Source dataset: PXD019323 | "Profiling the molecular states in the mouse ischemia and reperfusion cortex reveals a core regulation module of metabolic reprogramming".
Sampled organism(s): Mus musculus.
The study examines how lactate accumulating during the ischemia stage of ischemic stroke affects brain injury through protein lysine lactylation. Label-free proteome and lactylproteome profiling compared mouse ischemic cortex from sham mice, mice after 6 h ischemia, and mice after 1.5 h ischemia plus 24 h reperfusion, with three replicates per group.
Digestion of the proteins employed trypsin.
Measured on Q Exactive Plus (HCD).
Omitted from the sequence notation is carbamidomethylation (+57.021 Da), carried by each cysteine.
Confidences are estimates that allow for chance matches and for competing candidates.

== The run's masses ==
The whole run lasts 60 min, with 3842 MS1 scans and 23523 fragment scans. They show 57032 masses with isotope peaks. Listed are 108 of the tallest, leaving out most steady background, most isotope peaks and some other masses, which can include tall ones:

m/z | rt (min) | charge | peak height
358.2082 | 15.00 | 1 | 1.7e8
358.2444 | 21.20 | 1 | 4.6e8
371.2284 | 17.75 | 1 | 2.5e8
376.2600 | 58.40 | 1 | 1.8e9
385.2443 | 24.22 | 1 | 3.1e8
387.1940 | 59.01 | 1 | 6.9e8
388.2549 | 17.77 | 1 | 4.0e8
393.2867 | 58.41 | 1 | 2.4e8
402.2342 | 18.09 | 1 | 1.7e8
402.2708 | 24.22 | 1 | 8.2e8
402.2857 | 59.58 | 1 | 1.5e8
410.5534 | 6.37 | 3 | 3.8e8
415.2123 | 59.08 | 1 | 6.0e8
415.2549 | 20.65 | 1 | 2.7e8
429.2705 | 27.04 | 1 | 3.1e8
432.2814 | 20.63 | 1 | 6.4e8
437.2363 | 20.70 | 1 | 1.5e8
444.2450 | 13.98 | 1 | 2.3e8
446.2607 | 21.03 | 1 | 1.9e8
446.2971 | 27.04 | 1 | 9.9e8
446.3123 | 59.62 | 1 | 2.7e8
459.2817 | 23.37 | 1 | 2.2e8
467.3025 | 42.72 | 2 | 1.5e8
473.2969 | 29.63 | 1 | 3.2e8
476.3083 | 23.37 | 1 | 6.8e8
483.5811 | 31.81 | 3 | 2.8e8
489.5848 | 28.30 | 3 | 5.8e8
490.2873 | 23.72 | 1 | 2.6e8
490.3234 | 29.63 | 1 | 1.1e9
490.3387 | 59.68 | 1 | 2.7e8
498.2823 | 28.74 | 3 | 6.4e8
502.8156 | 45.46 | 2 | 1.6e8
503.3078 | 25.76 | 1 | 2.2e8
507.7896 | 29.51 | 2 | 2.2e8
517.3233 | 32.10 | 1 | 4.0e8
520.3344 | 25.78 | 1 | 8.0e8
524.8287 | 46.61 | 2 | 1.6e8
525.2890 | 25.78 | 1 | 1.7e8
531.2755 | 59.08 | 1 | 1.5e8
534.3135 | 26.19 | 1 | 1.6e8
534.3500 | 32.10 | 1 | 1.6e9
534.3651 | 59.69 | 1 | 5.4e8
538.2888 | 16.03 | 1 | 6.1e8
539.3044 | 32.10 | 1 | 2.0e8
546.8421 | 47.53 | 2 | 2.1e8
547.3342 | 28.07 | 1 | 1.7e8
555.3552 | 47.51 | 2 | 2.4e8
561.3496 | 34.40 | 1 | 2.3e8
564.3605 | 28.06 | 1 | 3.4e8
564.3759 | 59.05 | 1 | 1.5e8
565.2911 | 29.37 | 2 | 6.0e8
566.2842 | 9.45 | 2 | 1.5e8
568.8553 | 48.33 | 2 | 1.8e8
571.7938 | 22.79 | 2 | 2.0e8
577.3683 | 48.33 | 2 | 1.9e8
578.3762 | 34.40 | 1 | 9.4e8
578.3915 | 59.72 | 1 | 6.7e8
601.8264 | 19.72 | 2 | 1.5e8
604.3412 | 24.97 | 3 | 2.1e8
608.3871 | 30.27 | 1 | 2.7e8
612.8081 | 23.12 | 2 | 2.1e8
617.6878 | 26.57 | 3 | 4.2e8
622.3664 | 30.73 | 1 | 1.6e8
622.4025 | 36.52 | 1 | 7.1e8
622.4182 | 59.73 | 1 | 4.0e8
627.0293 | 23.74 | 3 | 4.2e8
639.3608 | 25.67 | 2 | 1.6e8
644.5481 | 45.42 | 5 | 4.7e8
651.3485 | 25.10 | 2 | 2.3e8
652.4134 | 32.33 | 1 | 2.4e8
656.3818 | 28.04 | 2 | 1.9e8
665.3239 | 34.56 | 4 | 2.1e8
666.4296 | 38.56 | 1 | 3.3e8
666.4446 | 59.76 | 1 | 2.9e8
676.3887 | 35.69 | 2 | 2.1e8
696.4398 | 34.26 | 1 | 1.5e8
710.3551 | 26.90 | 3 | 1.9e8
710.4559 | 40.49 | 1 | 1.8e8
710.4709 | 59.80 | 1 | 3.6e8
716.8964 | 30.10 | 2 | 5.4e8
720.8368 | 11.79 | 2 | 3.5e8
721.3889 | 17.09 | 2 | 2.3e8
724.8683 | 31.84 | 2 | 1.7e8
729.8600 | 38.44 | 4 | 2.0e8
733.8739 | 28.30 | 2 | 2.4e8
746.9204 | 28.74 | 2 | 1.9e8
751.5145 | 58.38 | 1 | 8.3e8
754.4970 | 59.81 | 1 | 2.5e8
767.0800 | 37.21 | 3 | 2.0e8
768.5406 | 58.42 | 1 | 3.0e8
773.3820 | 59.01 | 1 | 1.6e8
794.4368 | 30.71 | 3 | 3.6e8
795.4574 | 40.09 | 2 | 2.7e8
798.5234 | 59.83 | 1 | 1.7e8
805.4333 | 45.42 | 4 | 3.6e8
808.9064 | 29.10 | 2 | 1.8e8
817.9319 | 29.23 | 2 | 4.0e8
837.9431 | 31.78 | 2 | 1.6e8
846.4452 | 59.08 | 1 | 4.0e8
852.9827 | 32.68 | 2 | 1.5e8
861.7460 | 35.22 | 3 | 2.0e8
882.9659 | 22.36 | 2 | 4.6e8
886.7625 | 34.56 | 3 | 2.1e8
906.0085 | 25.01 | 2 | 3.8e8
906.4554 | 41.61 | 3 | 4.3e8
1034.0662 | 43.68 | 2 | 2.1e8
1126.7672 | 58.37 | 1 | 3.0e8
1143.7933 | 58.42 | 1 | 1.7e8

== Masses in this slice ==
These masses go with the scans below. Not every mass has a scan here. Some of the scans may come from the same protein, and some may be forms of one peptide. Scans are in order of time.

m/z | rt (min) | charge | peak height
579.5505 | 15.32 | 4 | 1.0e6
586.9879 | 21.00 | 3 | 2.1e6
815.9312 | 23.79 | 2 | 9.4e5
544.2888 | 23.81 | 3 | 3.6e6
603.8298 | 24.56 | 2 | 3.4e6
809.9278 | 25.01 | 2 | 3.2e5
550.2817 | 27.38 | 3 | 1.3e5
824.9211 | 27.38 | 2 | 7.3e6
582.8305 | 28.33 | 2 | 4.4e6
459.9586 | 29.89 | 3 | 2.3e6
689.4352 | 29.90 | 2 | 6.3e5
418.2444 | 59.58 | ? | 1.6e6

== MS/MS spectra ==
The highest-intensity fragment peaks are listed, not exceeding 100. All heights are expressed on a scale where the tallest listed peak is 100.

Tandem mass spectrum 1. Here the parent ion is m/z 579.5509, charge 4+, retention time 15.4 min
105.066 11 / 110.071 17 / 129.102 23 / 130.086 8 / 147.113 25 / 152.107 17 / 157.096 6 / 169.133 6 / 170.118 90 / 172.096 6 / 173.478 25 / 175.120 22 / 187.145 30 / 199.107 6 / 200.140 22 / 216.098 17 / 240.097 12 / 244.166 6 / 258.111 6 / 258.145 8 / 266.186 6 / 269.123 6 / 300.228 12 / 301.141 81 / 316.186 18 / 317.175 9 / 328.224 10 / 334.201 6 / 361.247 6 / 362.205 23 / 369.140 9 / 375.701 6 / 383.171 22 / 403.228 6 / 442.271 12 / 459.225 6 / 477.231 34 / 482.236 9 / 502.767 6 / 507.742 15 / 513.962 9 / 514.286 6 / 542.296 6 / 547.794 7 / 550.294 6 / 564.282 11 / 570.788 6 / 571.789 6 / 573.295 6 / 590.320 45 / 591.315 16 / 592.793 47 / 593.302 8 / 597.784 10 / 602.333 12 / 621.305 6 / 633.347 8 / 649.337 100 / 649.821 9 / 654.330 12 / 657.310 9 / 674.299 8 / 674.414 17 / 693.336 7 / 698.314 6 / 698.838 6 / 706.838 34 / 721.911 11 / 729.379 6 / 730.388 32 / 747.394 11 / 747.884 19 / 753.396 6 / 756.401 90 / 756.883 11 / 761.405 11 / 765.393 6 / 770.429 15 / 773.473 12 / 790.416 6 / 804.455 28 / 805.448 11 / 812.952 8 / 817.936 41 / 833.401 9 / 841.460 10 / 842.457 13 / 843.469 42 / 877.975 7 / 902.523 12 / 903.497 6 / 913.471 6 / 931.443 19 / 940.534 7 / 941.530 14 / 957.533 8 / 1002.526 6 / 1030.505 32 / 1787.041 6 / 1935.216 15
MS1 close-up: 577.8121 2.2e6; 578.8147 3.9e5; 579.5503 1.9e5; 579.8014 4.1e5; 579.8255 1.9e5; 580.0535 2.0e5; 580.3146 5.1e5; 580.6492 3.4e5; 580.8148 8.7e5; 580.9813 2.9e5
Peak identities: [(110.071, "imm H"), (129.102, "a2"), (130.086, "y1-NH3"), (147.113, "y1"), (157.096, "b2"), (258.145, "y2-NH3"), (269.123, "int PGGG"), (362.205, "y3"), (383.171, "int PGGGN"), (459.225, "y4-H2O"), (477.231, "y4"), (482.236, "int PGGGNV"), (564.282, "b11²⁺"), (573.295, "y5-NH3"), (590.320, "y5"), (592.793, "b12²⁺"), (621.305, "b13²⁺"), (649.821, "b14²⁺"), (657.310, "b7"), (698.314, "b15-NH3²⁺"), (706.838, "b15²⁺"), (761.405, "y14²⁺"), (804.455, "y6"), (913.471, "y17-H2O²⁺"), (931.443, "b9"), (1030.505, "b10")]
Peptide: VGSLDNAHHVPGGGNVK(hib)IDSQK - 0.90

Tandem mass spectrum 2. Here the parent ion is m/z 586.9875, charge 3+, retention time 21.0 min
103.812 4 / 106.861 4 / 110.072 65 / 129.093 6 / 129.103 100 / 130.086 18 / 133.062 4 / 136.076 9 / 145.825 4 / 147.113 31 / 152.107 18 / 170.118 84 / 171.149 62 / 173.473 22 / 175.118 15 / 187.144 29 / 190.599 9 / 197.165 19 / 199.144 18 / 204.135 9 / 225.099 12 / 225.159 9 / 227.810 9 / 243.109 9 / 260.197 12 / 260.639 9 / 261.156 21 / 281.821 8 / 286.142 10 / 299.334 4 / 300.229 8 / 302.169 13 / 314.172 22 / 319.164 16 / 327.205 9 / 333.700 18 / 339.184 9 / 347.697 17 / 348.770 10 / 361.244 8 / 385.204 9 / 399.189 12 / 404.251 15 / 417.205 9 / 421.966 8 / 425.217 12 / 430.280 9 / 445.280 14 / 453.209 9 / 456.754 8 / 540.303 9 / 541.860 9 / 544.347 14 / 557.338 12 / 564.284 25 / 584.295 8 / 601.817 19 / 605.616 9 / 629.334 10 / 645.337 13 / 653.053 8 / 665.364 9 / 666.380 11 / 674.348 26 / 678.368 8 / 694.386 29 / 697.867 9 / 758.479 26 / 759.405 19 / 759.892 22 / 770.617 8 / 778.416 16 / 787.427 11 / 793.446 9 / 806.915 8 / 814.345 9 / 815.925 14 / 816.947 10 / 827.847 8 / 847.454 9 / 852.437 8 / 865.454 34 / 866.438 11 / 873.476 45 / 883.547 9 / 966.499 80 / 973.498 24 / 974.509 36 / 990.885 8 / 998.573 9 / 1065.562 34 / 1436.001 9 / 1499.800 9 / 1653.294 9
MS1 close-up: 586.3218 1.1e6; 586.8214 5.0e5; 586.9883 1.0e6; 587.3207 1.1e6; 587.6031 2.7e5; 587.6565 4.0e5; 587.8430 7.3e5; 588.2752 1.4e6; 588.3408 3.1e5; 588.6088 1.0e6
Peak identities: [(110.072, "imm H"), (129.103, "y1-H2O"), (130.086, "y1-NH3"), (147.113, "y1"), (225.159, "b2-NH3"), (260.197, "y2"), (339.184, "b6-NH3²⁺"), (347.697, "b6²⁺"), (404.251, "y4"), (425.217, "int SHVT"), (453.209, "int DLSH"), (540.303, "b5-NH3"), (557.338, "b5"), (564.284, "y5"), (601.817, "y10²⁺"), (645.337, "y11²⁺"), (694.386, "b6"), (697.867, "b12-H2O²⁺"), (778.416, "y6"), (793.446, "b7"), (806.915, "b14²⁺"), (815.925, "y14²⁺"), (865.454, "y7"), (966.499, "y8"), (1065.562, "y9")]
Peptide: KIDLSHVTSK(hib)CGSLK - 0.90

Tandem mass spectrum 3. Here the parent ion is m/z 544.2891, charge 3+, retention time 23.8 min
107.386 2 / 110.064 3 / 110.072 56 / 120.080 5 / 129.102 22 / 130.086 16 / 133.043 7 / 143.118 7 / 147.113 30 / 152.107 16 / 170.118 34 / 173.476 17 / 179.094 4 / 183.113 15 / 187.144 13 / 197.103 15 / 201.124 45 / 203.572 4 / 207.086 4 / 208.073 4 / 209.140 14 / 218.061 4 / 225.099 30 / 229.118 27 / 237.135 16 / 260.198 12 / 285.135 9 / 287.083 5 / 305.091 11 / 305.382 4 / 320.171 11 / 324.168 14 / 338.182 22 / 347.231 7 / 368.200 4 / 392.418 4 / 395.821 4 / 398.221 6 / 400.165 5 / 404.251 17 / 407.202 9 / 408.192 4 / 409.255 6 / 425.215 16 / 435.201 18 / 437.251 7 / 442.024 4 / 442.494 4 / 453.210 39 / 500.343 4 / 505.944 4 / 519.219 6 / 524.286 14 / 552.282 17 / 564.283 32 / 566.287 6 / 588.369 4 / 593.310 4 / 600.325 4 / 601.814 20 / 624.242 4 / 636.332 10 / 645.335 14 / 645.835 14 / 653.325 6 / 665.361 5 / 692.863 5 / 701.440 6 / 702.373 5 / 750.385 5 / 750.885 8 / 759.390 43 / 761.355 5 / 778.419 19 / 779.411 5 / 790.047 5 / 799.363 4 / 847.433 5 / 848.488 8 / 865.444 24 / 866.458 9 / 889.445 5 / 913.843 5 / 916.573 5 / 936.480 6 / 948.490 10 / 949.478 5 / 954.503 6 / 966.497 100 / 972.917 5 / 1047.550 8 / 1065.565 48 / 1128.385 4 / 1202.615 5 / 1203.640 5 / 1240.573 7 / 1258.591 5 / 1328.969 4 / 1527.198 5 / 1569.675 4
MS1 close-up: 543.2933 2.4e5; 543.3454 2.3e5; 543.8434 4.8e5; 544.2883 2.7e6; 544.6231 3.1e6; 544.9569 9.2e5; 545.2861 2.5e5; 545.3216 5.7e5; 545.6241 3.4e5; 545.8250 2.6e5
Against scan 2, this peptide measures about 128.10 Da lighter. The peaks in common include that scan's y4, y5, y6, y7, y8, y9, y10²⁺ and y11²⁺. Shifted by that mass: that scan's b6 to 566.287 (b5 here), b7 to 665.361 (b6 here).
Peak identities: [(110.072, "imm H"), (129.102, "y1-H2O"), (130.086, "y1-NH3"), (133.043, "imm C(cam)"), (147.113, "y1"), (197.103, "int SH-CO"), (201.124, "a2"), (207.086, "int SH-H2O"), (209.140, "int HV-CO"), (218.061, "int CG"), (225.099, "int SH"), (229.118, "b2"), (237.135, "int HV"), (260.198, "y2"), (287.083, "int CGS-H2O"), (305.091, "int CGS"), (320.171, "int LSH-H2O"), (324.168, "int SHV"), (338.182, "int LSH"), (347.231, "y3"), (404.251, "y4"), (425.215, "int SHVT"), (437.251, "int LSHV"), (453.210, "int DLSH"), (524.286, "y9-H2O²⁺"), (564.283, "y5"), (566.287, "b5"), (593.310, "y10-NH3²⁺"), (601.814, "y10²⁺"), (636.332, "y11-H2O²⁺"), (645.335, "y11²⁺"), (645.835, "y11²⁺ isotope"), (665.361, "b6"), (692.863, "y12-H2O²⁺"), (750.385, "y13-H2O²⁺"), (750.885, "y13-NH3²⁺"), (759.390, "y13²⁺"), (778.419, "y6"), (847.433, "y7-H2O"), (865.444, "y7"), (948.490, "y8-H2O"), (949.478, "y8-NH3"), (966.497, "y8"), (1047.550, "y9-H2O"), (1065.565, "y9"), (1202.615, "y10")]
Peptide: IDLSHVTSK(hib)CGSLK - 0.90

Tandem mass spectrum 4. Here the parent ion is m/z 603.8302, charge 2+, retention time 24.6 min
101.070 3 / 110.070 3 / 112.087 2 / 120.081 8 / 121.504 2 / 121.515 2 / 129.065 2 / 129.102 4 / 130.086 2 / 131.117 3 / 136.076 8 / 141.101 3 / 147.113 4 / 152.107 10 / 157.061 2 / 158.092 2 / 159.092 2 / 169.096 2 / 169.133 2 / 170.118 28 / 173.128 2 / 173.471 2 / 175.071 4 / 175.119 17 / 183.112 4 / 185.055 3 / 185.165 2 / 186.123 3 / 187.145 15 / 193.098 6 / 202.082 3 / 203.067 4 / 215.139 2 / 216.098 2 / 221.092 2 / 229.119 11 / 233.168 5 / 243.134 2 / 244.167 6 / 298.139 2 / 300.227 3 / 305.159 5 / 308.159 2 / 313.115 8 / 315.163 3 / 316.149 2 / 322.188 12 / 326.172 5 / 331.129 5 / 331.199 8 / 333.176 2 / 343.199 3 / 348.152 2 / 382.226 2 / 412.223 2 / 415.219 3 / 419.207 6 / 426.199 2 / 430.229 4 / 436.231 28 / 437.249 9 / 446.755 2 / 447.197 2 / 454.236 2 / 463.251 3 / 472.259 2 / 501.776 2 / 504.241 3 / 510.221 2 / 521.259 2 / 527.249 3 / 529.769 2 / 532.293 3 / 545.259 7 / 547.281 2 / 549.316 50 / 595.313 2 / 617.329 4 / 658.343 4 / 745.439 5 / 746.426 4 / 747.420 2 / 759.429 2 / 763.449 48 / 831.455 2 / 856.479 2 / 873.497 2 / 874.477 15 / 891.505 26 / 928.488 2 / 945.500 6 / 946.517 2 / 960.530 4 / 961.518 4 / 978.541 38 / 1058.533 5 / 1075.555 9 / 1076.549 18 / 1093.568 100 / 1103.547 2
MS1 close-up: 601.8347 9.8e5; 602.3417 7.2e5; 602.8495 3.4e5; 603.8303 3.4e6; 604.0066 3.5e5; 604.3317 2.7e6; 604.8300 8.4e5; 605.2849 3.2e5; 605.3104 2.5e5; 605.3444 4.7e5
Peak identities: [(101.070, "imm Q"), (112.087, "imm R-NH3"), (120.081, "imm F"), (158.092, "y1-NH3"), (175.071, "int DS-CO"), (175.119, "y1"), (185.055, "int DS-H2O"), (203.067, "int DS"), (216.098, "int SQ"), (229.119, "b2"), (298.139, "b3-H2O"), (305.159, "y2-NH3"), (313.115, "int DSQ-H2O"), (316.149, "b3"), (322.188, "y2"), (331.129, "int DSQ"), (343.199, "int QK(hib)"), (382.226, "y5²⁺"), (412.223, "int SQK(hib)-H2O"), (419.207, "y3-NH3"), (426.199, "b4-H2O"), (430.229, "int SQK(hib)"), (436.231, "y3"), (532.293, "y4-NH3"), (545.259, "int DSQK(hib)"), (547.281, "y8²⁺"), (549.316, "y4"), (595.313, "p-NH3²⁺"), (658.343, "b5"), (746.426, "y5-NH3"), (763.449, "y5"), (874.477, "y6-NH3"), (891.505, "y6"), (960.530, "y7-H2O"), (961.518, "y7-NH3"), (978.541, "y7"), (1075.555, "y8-H2O"), (1076.549, "y8-NH3"), (1093.568, "y8")]
Peptide: IDSQK(hib)LNFR - 0.90

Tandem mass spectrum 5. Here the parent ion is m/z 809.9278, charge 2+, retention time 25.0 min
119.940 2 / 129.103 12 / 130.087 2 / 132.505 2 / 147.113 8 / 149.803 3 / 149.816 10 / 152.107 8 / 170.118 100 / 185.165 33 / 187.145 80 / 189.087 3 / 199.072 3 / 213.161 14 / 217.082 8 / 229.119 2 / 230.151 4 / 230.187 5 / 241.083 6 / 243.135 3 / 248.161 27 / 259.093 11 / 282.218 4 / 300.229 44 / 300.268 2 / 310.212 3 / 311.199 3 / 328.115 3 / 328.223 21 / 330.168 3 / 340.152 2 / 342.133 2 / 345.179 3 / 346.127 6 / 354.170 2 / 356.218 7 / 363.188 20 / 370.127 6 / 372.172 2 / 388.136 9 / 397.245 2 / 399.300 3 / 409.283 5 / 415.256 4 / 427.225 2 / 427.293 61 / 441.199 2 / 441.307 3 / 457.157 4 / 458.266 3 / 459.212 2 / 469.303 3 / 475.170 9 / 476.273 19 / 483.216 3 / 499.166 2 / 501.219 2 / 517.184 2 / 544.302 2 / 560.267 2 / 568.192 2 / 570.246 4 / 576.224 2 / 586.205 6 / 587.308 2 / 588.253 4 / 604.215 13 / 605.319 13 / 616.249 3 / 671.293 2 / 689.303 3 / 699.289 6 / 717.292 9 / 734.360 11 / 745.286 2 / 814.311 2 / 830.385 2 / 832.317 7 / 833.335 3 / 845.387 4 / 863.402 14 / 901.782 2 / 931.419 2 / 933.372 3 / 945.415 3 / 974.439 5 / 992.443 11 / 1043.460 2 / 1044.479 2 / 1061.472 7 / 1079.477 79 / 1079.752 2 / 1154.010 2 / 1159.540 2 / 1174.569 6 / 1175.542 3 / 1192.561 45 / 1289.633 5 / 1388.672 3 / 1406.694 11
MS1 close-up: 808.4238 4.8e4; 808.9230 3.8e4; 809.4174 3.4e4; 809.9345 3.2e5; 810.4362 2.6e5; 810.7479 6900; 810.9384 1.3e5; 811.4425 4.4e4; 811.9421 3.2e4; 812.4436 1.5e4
Peak identities: [(129.103, "y1-H2O"), (130.087, "y1-NH3"), (147.113, "y1"), (185.165, "a2"), (189.087, "int SE-CO"), (199.072, "int SE-H2O"), (213.161, "b2"), (217.082, "int SE"), (229.119, "int LD"), (230.151, "y2-H2O"), (241.083, "int EE-H2O"), (243.135, "int EL"), (248.161, "y2"), (259.093, "int EE"), (300.229, "int LK(hib)-CO"), (328.115, "int SEE-H2O"), (328.223, "int LK(hib)"), (330.168, "int ISE"), (345.179, "y3-H2O"), (346.127, "int SEE"), (363.188, "y3"), (370.127, "int EEE-H2O"), (388.136, "int EEE"), (397.245, "int K(hib)IS-H2O"), (399.300, "a3"), (409.283, "b3-H2O"), (415.256, "int K(hib)IS"), (427.293, "b3"), (441.307, "int LK(hib)I"), (458.266, "y4-H2O"), (459.212, "int ISEE"), (475.170, "int SEEE"), (476.273, "y4"), (501.219, "int EEEL"), (544.302, "int K(hib)ISE"), (587.308, "y5-H2O"), (605.319, "y5"), (734.360, "y6"), (845.387, "y7-H2O"), (863.402, "y7"), (974.439, "y8-H2O"), (992.443, "y8"), (1061.472, "y9-H2O"), (1079.477, "y9"), (1175.542, "y10-NH3"), (1192.561, "y10"), (1388.672, "y11-H2O"), (1406.694, "y11")]
Peptide: VLK(hib)ISEEEELDTK - 0.90

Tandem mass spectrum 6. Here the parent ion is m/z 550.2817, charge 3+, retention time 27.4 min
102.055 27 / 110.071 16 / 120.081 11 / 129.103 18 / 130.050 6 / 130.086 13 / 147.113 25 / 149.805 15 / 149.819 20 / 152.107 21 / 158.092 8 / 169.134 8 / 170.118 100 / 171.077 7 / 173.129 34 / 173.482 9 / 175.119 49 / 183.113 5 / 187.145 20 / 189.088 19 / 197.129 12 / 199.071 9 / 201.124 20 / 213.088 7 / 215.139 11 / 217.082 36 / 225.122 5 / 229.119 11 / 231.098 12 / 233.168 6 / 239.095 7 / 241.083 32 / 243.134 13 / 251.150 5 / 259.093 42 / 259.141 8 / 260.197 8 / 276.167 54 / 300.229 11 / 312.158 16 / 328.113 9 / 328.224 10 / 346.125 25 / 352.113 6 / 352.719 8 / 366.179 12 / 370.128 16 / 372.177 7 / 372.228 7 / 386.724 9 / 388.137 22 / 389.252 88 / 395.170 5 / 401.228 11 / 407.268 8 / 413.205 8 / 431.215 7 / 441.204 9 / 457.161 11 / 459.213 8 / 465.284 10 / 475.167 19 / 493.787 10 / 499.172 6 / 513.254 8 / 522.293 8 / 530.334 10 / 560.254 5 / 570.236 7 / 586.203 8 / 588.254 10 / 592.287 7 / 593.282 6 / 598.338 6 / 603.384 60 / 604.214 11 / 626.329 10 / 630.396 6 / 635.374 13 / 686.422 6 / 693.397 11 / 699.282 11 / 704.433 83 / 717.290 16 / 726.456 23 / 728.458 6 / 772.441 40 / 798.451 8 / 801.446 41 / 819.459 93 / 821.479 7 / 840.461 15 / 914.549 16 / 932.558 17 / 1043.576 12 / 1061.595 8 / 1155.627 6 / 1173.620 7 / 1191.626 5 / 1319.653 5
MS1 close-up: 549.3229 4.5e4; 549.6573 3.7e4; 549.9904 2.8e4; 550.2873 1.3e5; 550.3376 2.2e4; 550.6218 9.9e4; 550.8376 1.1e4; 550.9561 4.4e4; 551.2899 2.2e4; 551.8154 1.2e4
Peak identities: [(102.055, "imm E"), (158.092, "y1-NH3"), (173.129, "a2"), (175.119, "y1"), (183.113, "b2-H2O"), (187.145, "int LT-CO"), (189.088, "int SE-CO"), (197.129, "int LT-H2O"), (199.071, "int SE-H2O"), (201.124, "b2"), (215.139, "int LT"), (217.082, "int SE"), (225.122, "int EL-H2O"), (229.119, "int LD"), (231.098, "int EE-CO"), (241.083, "int EE-H2O"), (243.134, "int EL"), (259.093, "int EE"), (259.141, "y2-NH3"), (276.167, "y2"), (300.229, "int K(hib)L-CO"), (312.158, "b3-H2O"), (328.113, "int SEE-H2O"), (328.224, "int K(hib)L"), (346.125, "int SEE"), (352.719, "y5²⁺"), (370.128, "int EEE-H2O"), (372.177, "int EEL"), (372.228, "y3-NH3"), (388.137, "int EEE"), (389.252, "y3"), (401.228, "y6-H2O²⁺"), (431.215, "a4"), (441.204, "b4-H2O"), (459.213, "b4"), (475.167, "int SEEE"), (522.293, "y8-H2O²⁺"), (560.254, "a5"), (588.254, "b5"), (603.384, "y4"), (686.422, "y5-H2O"), (699.282, "b6-H2O"), (704.433, "y5"), (717.290, "b6"), (801.446, "y6-H2O"), (819.459, "y6"), (1043.576, "y8-H2O"), (1061.595, "y8")]
Peptide: ISEEEELDTK(hib)LTR - 0.90

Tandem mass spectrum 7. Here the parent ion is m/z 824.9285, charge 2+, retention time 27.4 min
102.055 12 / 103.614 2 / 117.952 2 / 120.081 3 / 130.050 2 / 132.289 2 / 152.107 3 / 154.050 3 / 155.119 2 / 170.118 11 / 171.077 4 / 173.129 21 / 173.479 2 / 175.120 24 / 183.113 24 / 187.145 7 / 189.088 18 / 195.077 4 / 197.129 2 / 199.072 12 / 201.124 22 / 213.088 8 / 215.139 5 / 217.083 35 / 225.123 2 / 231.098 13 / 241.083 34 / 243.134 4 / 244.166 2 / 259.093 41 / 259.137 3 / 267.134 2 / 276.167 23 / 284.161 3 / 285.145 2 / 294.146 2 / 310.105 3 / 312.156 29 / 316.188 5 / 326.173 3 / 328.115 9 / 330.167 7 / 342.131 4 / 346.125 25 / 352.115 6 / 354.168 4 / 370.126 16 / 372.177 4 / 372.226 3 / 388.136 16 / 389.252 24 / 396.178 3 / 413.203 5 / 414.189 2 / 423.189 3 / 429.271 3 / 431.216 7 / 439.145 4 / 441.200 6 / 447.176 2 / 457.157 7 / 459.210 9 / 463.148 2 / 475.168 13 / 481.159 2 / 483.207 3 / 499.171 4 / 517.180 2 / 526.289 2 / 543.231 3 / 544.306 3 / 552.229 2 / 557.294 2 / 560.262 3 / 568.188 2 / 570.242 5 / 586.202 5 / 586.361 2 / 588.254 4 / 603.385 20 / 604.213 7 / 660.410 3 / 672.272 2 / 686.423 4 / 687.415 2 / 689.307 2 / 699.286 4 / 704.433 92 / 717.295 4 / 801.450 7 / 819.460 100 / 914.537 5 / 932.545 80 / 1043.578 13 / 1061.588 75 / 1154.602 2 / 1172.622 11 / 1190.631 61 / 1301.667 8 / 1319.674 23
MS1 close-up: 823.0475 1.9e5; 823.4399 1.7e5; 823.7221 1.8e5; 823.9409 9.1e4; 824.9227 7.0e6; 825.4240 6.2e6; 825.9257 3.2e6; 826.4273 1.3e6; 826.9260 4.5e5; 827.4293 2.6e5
The same neutral mass as scan 6, in a different charge state and at about the same time. Shared peaks include that scan's b6, y1, y2, y3, y4, y5, y6 and y8.
Peak identities: [(102.055, "imm E"), (173.129, "a2"), (175.120, "y1"), (183.113, "b2-H2O"), (187.145, "int LT-CO"), (189.088, "int SE-CO"), (197.129, "int LT-H2O"), (199.072, "int SE-H2O"), (201.124, "b2"), (215.139, "int LT"), (217.083, "int SE"), (225.123, "int EL-H2O"), (231.098, "int EE-CO"), (241.083, "int EE-H2O"), (243.134, "int EL"), (259.093, "int EE"), (276.167, "y2"), (312.156, "b3-H2O"), (316.188, "int TK(hib)"), (328.115, "int SEE-H2O"), (330.167, "b3"), (346.125, "int SEE"), (354.168, "int EEL-H2O"), (370.126, "int EEE-H2O"), (372.177, "int EEL"), (372.226, "y3-NH3"), (388.136, "int EEE"), (389.252, "y3"), (429.271, "int TK(hib)L"), (431.216, "a4"), (441.200, "b4-H2O"), (459.210, "b4"), (475.168, "int SEEE"), (517.180, "int EEEE"), (560.262, "a5"), (570.242, "b5-H2O"), (586.361, "y4-NH3"), (588.254, "b5"), (603.385, "y4"), (686.423, "y5-H2O"), (699.286, "b6-H2O"), (704.433, "y5"), (717.295, "b6"), (801.450, "y6-H2O"), (819.460, "y6"), (914.537, "y7-H2O"), (932.545, "y7"), (1043.578, "y8-H2O"), (1061.588, "y8"), (1172.622, "y9-H2O"), (1190.631, "y9"), (1301.667, "y10-H2O"), (1319.674, "y10")]
Peptide: ISEEEELDTK(hib)LTR - 0.90

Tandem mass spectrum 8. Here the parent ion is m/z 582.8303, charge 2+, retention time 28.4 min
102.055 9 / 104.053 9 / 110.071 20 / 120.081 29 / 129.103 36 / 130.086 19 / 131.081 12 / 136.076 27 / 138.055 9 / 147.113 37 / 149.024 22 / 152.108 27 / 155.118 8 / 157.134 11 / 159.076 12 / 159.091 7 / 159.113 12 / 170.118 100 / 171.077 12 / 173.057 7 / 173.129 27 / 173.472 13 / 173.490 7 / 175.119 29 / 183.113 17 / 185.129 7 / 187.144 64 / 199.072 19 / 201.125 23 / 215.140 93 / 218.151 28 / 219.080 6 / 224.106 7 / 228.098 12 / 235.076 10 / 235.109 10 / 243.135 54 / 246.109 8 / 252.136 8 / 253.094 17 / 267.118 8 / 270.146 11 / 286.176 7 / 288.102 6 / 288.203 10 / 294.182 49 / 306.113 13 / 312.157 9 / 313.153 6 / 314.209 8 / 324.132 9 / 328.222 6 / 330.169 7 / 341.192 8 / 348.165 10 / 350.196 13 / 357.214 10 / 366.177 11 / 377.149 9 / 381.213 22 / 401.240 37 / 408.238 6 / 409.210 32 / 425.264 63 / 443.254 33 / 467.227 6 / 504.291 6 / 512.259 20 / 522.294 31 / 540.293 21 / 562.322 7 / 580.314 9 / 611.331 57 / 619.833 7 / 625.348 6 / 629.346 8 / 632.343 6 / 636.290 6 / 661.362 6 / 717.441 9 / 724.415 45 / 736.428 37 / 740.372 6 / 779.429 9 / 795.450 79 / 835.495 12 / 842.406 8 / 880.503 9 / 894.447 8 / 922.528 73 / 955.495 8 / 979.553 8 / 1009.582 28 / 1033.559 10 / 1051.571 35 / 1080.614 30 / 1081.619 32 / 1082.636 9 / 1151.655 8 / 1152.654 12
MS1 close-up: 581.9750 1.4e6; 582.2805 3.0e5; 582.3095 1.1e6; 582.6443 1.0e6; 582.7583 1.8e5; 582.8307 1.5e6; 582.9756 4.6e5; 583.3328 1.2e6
Peak identities: [(102.055, "imm E"), (120.081, "imm F"), (129.103, "y1-H2O"), (130.086, "y1-NH3"), (147.113, "y1"), (215.140, "a2"), (243.135, "b2"), (294.182, "y2"), (312.157, "b3-H2O"), (330.169, "b3"), (401.240, "int SVK(hib)"), (409.210, "y3"), (443.254, "int K(hib)LD"), (522.294, "y4"), (736.428, "y5"), (835.495, "y6"), (922.528, "y7"), (1033.559, "y8-H2O"), (1051.571, "y8")]
Peptide: IESVK(hib)LDFK - 0.90

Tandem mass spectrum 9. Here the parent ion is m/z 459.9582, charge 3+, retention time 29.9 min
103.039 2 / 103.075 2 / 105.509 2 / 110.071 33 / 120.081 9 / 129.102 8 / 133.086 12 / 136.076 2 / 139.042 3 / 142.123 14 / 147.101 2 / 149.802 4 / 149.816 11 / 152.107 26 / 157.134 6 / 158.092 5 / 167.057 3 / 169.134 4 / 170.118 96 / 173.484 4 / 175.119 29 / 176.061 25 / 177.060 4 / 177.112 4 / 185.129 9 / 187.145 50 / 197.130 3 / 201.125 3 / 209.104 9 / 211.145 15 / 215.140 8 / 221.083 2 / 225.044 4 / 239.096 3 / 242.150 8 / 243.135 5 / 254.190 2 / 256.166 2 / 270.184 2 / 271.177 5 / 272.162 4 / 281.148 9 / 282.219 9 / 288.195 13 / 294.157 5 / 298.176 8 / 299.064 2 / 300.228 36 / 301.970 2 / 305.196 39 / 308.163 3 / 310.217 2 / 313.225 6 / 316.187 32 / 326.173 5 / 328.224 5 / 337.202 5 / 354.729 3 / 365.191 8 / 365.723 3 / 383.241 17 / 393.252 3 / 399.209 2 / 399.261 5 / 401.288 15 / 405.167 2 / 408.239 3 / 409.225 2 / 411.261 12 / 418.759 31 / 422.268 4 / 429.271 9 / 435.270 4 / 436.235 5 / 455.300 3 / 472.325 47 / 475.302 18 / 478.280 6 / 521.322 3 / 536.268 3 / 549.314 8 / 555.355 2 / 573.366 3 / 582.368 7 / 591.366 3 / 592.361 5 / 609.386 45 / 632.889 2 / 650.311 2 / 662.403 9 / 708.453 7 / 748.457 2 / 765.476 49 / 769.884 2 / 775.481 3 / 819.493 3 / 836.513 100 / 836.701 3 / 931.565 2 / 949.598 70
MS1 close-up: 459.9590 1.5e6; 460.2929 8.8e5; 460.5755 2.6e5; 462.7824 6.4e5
Peak identities: [(110.071, "imm H"), (157.134, "int LA-CO"), (158.092, "y1-NH3"), (175.119, "y1"), (185.129, "int LA"), (187.145, "a2"), (197.130, "b2-H2O"), (209.104, "int HA"), (215.140, "b2"), (242.150, "int LAG"), (271.177, "y2-NH3"), (294.157, "int GVH"), (298.176, "int TK(hib)-H2O"), (300.228, "int K(hib)L-CO"), (305.196, "y5²⁺"), (316.187, "int TK(hib)"), (328.224, "int K(hib)L"), (354.729, "y6²⁺"), (365.191, "int AGVH"), (383.241, "y7²⁺"), (399.261, "int K(hib)LA"), (401.288, "y3"), (411.261, "b3-H2O"), (418.759, "y8²⁺"), (429.271, "b3"), (435.270, "int HALL"), (455.300, "y4-NH3"), (472.325, "y4"), (475.302, "y9²⁺"), (582.368, "y10²⁺"), (592.361, "y5-NH3"), (609.386, "y5"), (632.889, "y11²⁺"), (708.453, "y6"), (765.476, "y7"), (819.493, "y8-NH3"), (836.513, "y8"), (949.598, "y9")]
Peptide: ITK(hib)LAGVHALLR - 0.90

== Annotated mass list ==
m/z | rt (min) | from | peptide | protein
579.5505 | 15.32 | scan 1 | VGSLDNAHHVPGGGNVK(hib)IDSQK | Map2
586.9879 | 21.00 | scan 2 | KIDLSHVTSK(hib)CGSLK | Map2
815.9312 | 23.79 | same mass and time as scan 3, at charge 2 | IDLSHVTSK(hib)CGSLK | Map2
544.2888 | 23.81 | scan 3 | IDLSHVTSK(hib)CGSLK | Map2
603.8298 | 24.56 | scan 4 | IDSQK(hib)LNFR | Map2
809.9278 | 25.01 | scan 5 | VLK(hib)ISEEEELDTK | Pea15
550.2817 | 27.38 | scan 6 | ISEEEELDTK(hib)LTR | Pea15
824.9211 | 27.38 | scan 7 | ISEEEELDTK(hib)LTR | Pea15
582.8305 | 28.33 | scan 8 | IESVK(hib)LDFK | Map2
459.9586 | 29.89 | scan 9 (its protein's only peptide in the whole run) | ITK(hib)LAGVHALLR | Vps51 (rests on one peptide)
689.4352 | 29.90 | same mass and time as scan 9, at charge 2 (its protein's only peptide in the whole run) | ITK(hib)LAGVHALLR | Vps51 (rests on one peptide)
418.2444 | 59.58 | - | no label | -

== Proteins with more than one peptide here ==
- Scans 1, 2, 3, 4 and 8: 5 peptides of Microtubule-associated protein 2 (Map2, P20357). These scans cover residues 1699-1713, 1726-1734 and 1741-1766 of its 1828 residues.
- Scans 5, 6 and 7: 2 peptides of Astrocytic phosphoprotein PEA-15 (Pea15, Q62048). These scans cover residues 86-101 of its 130 residues.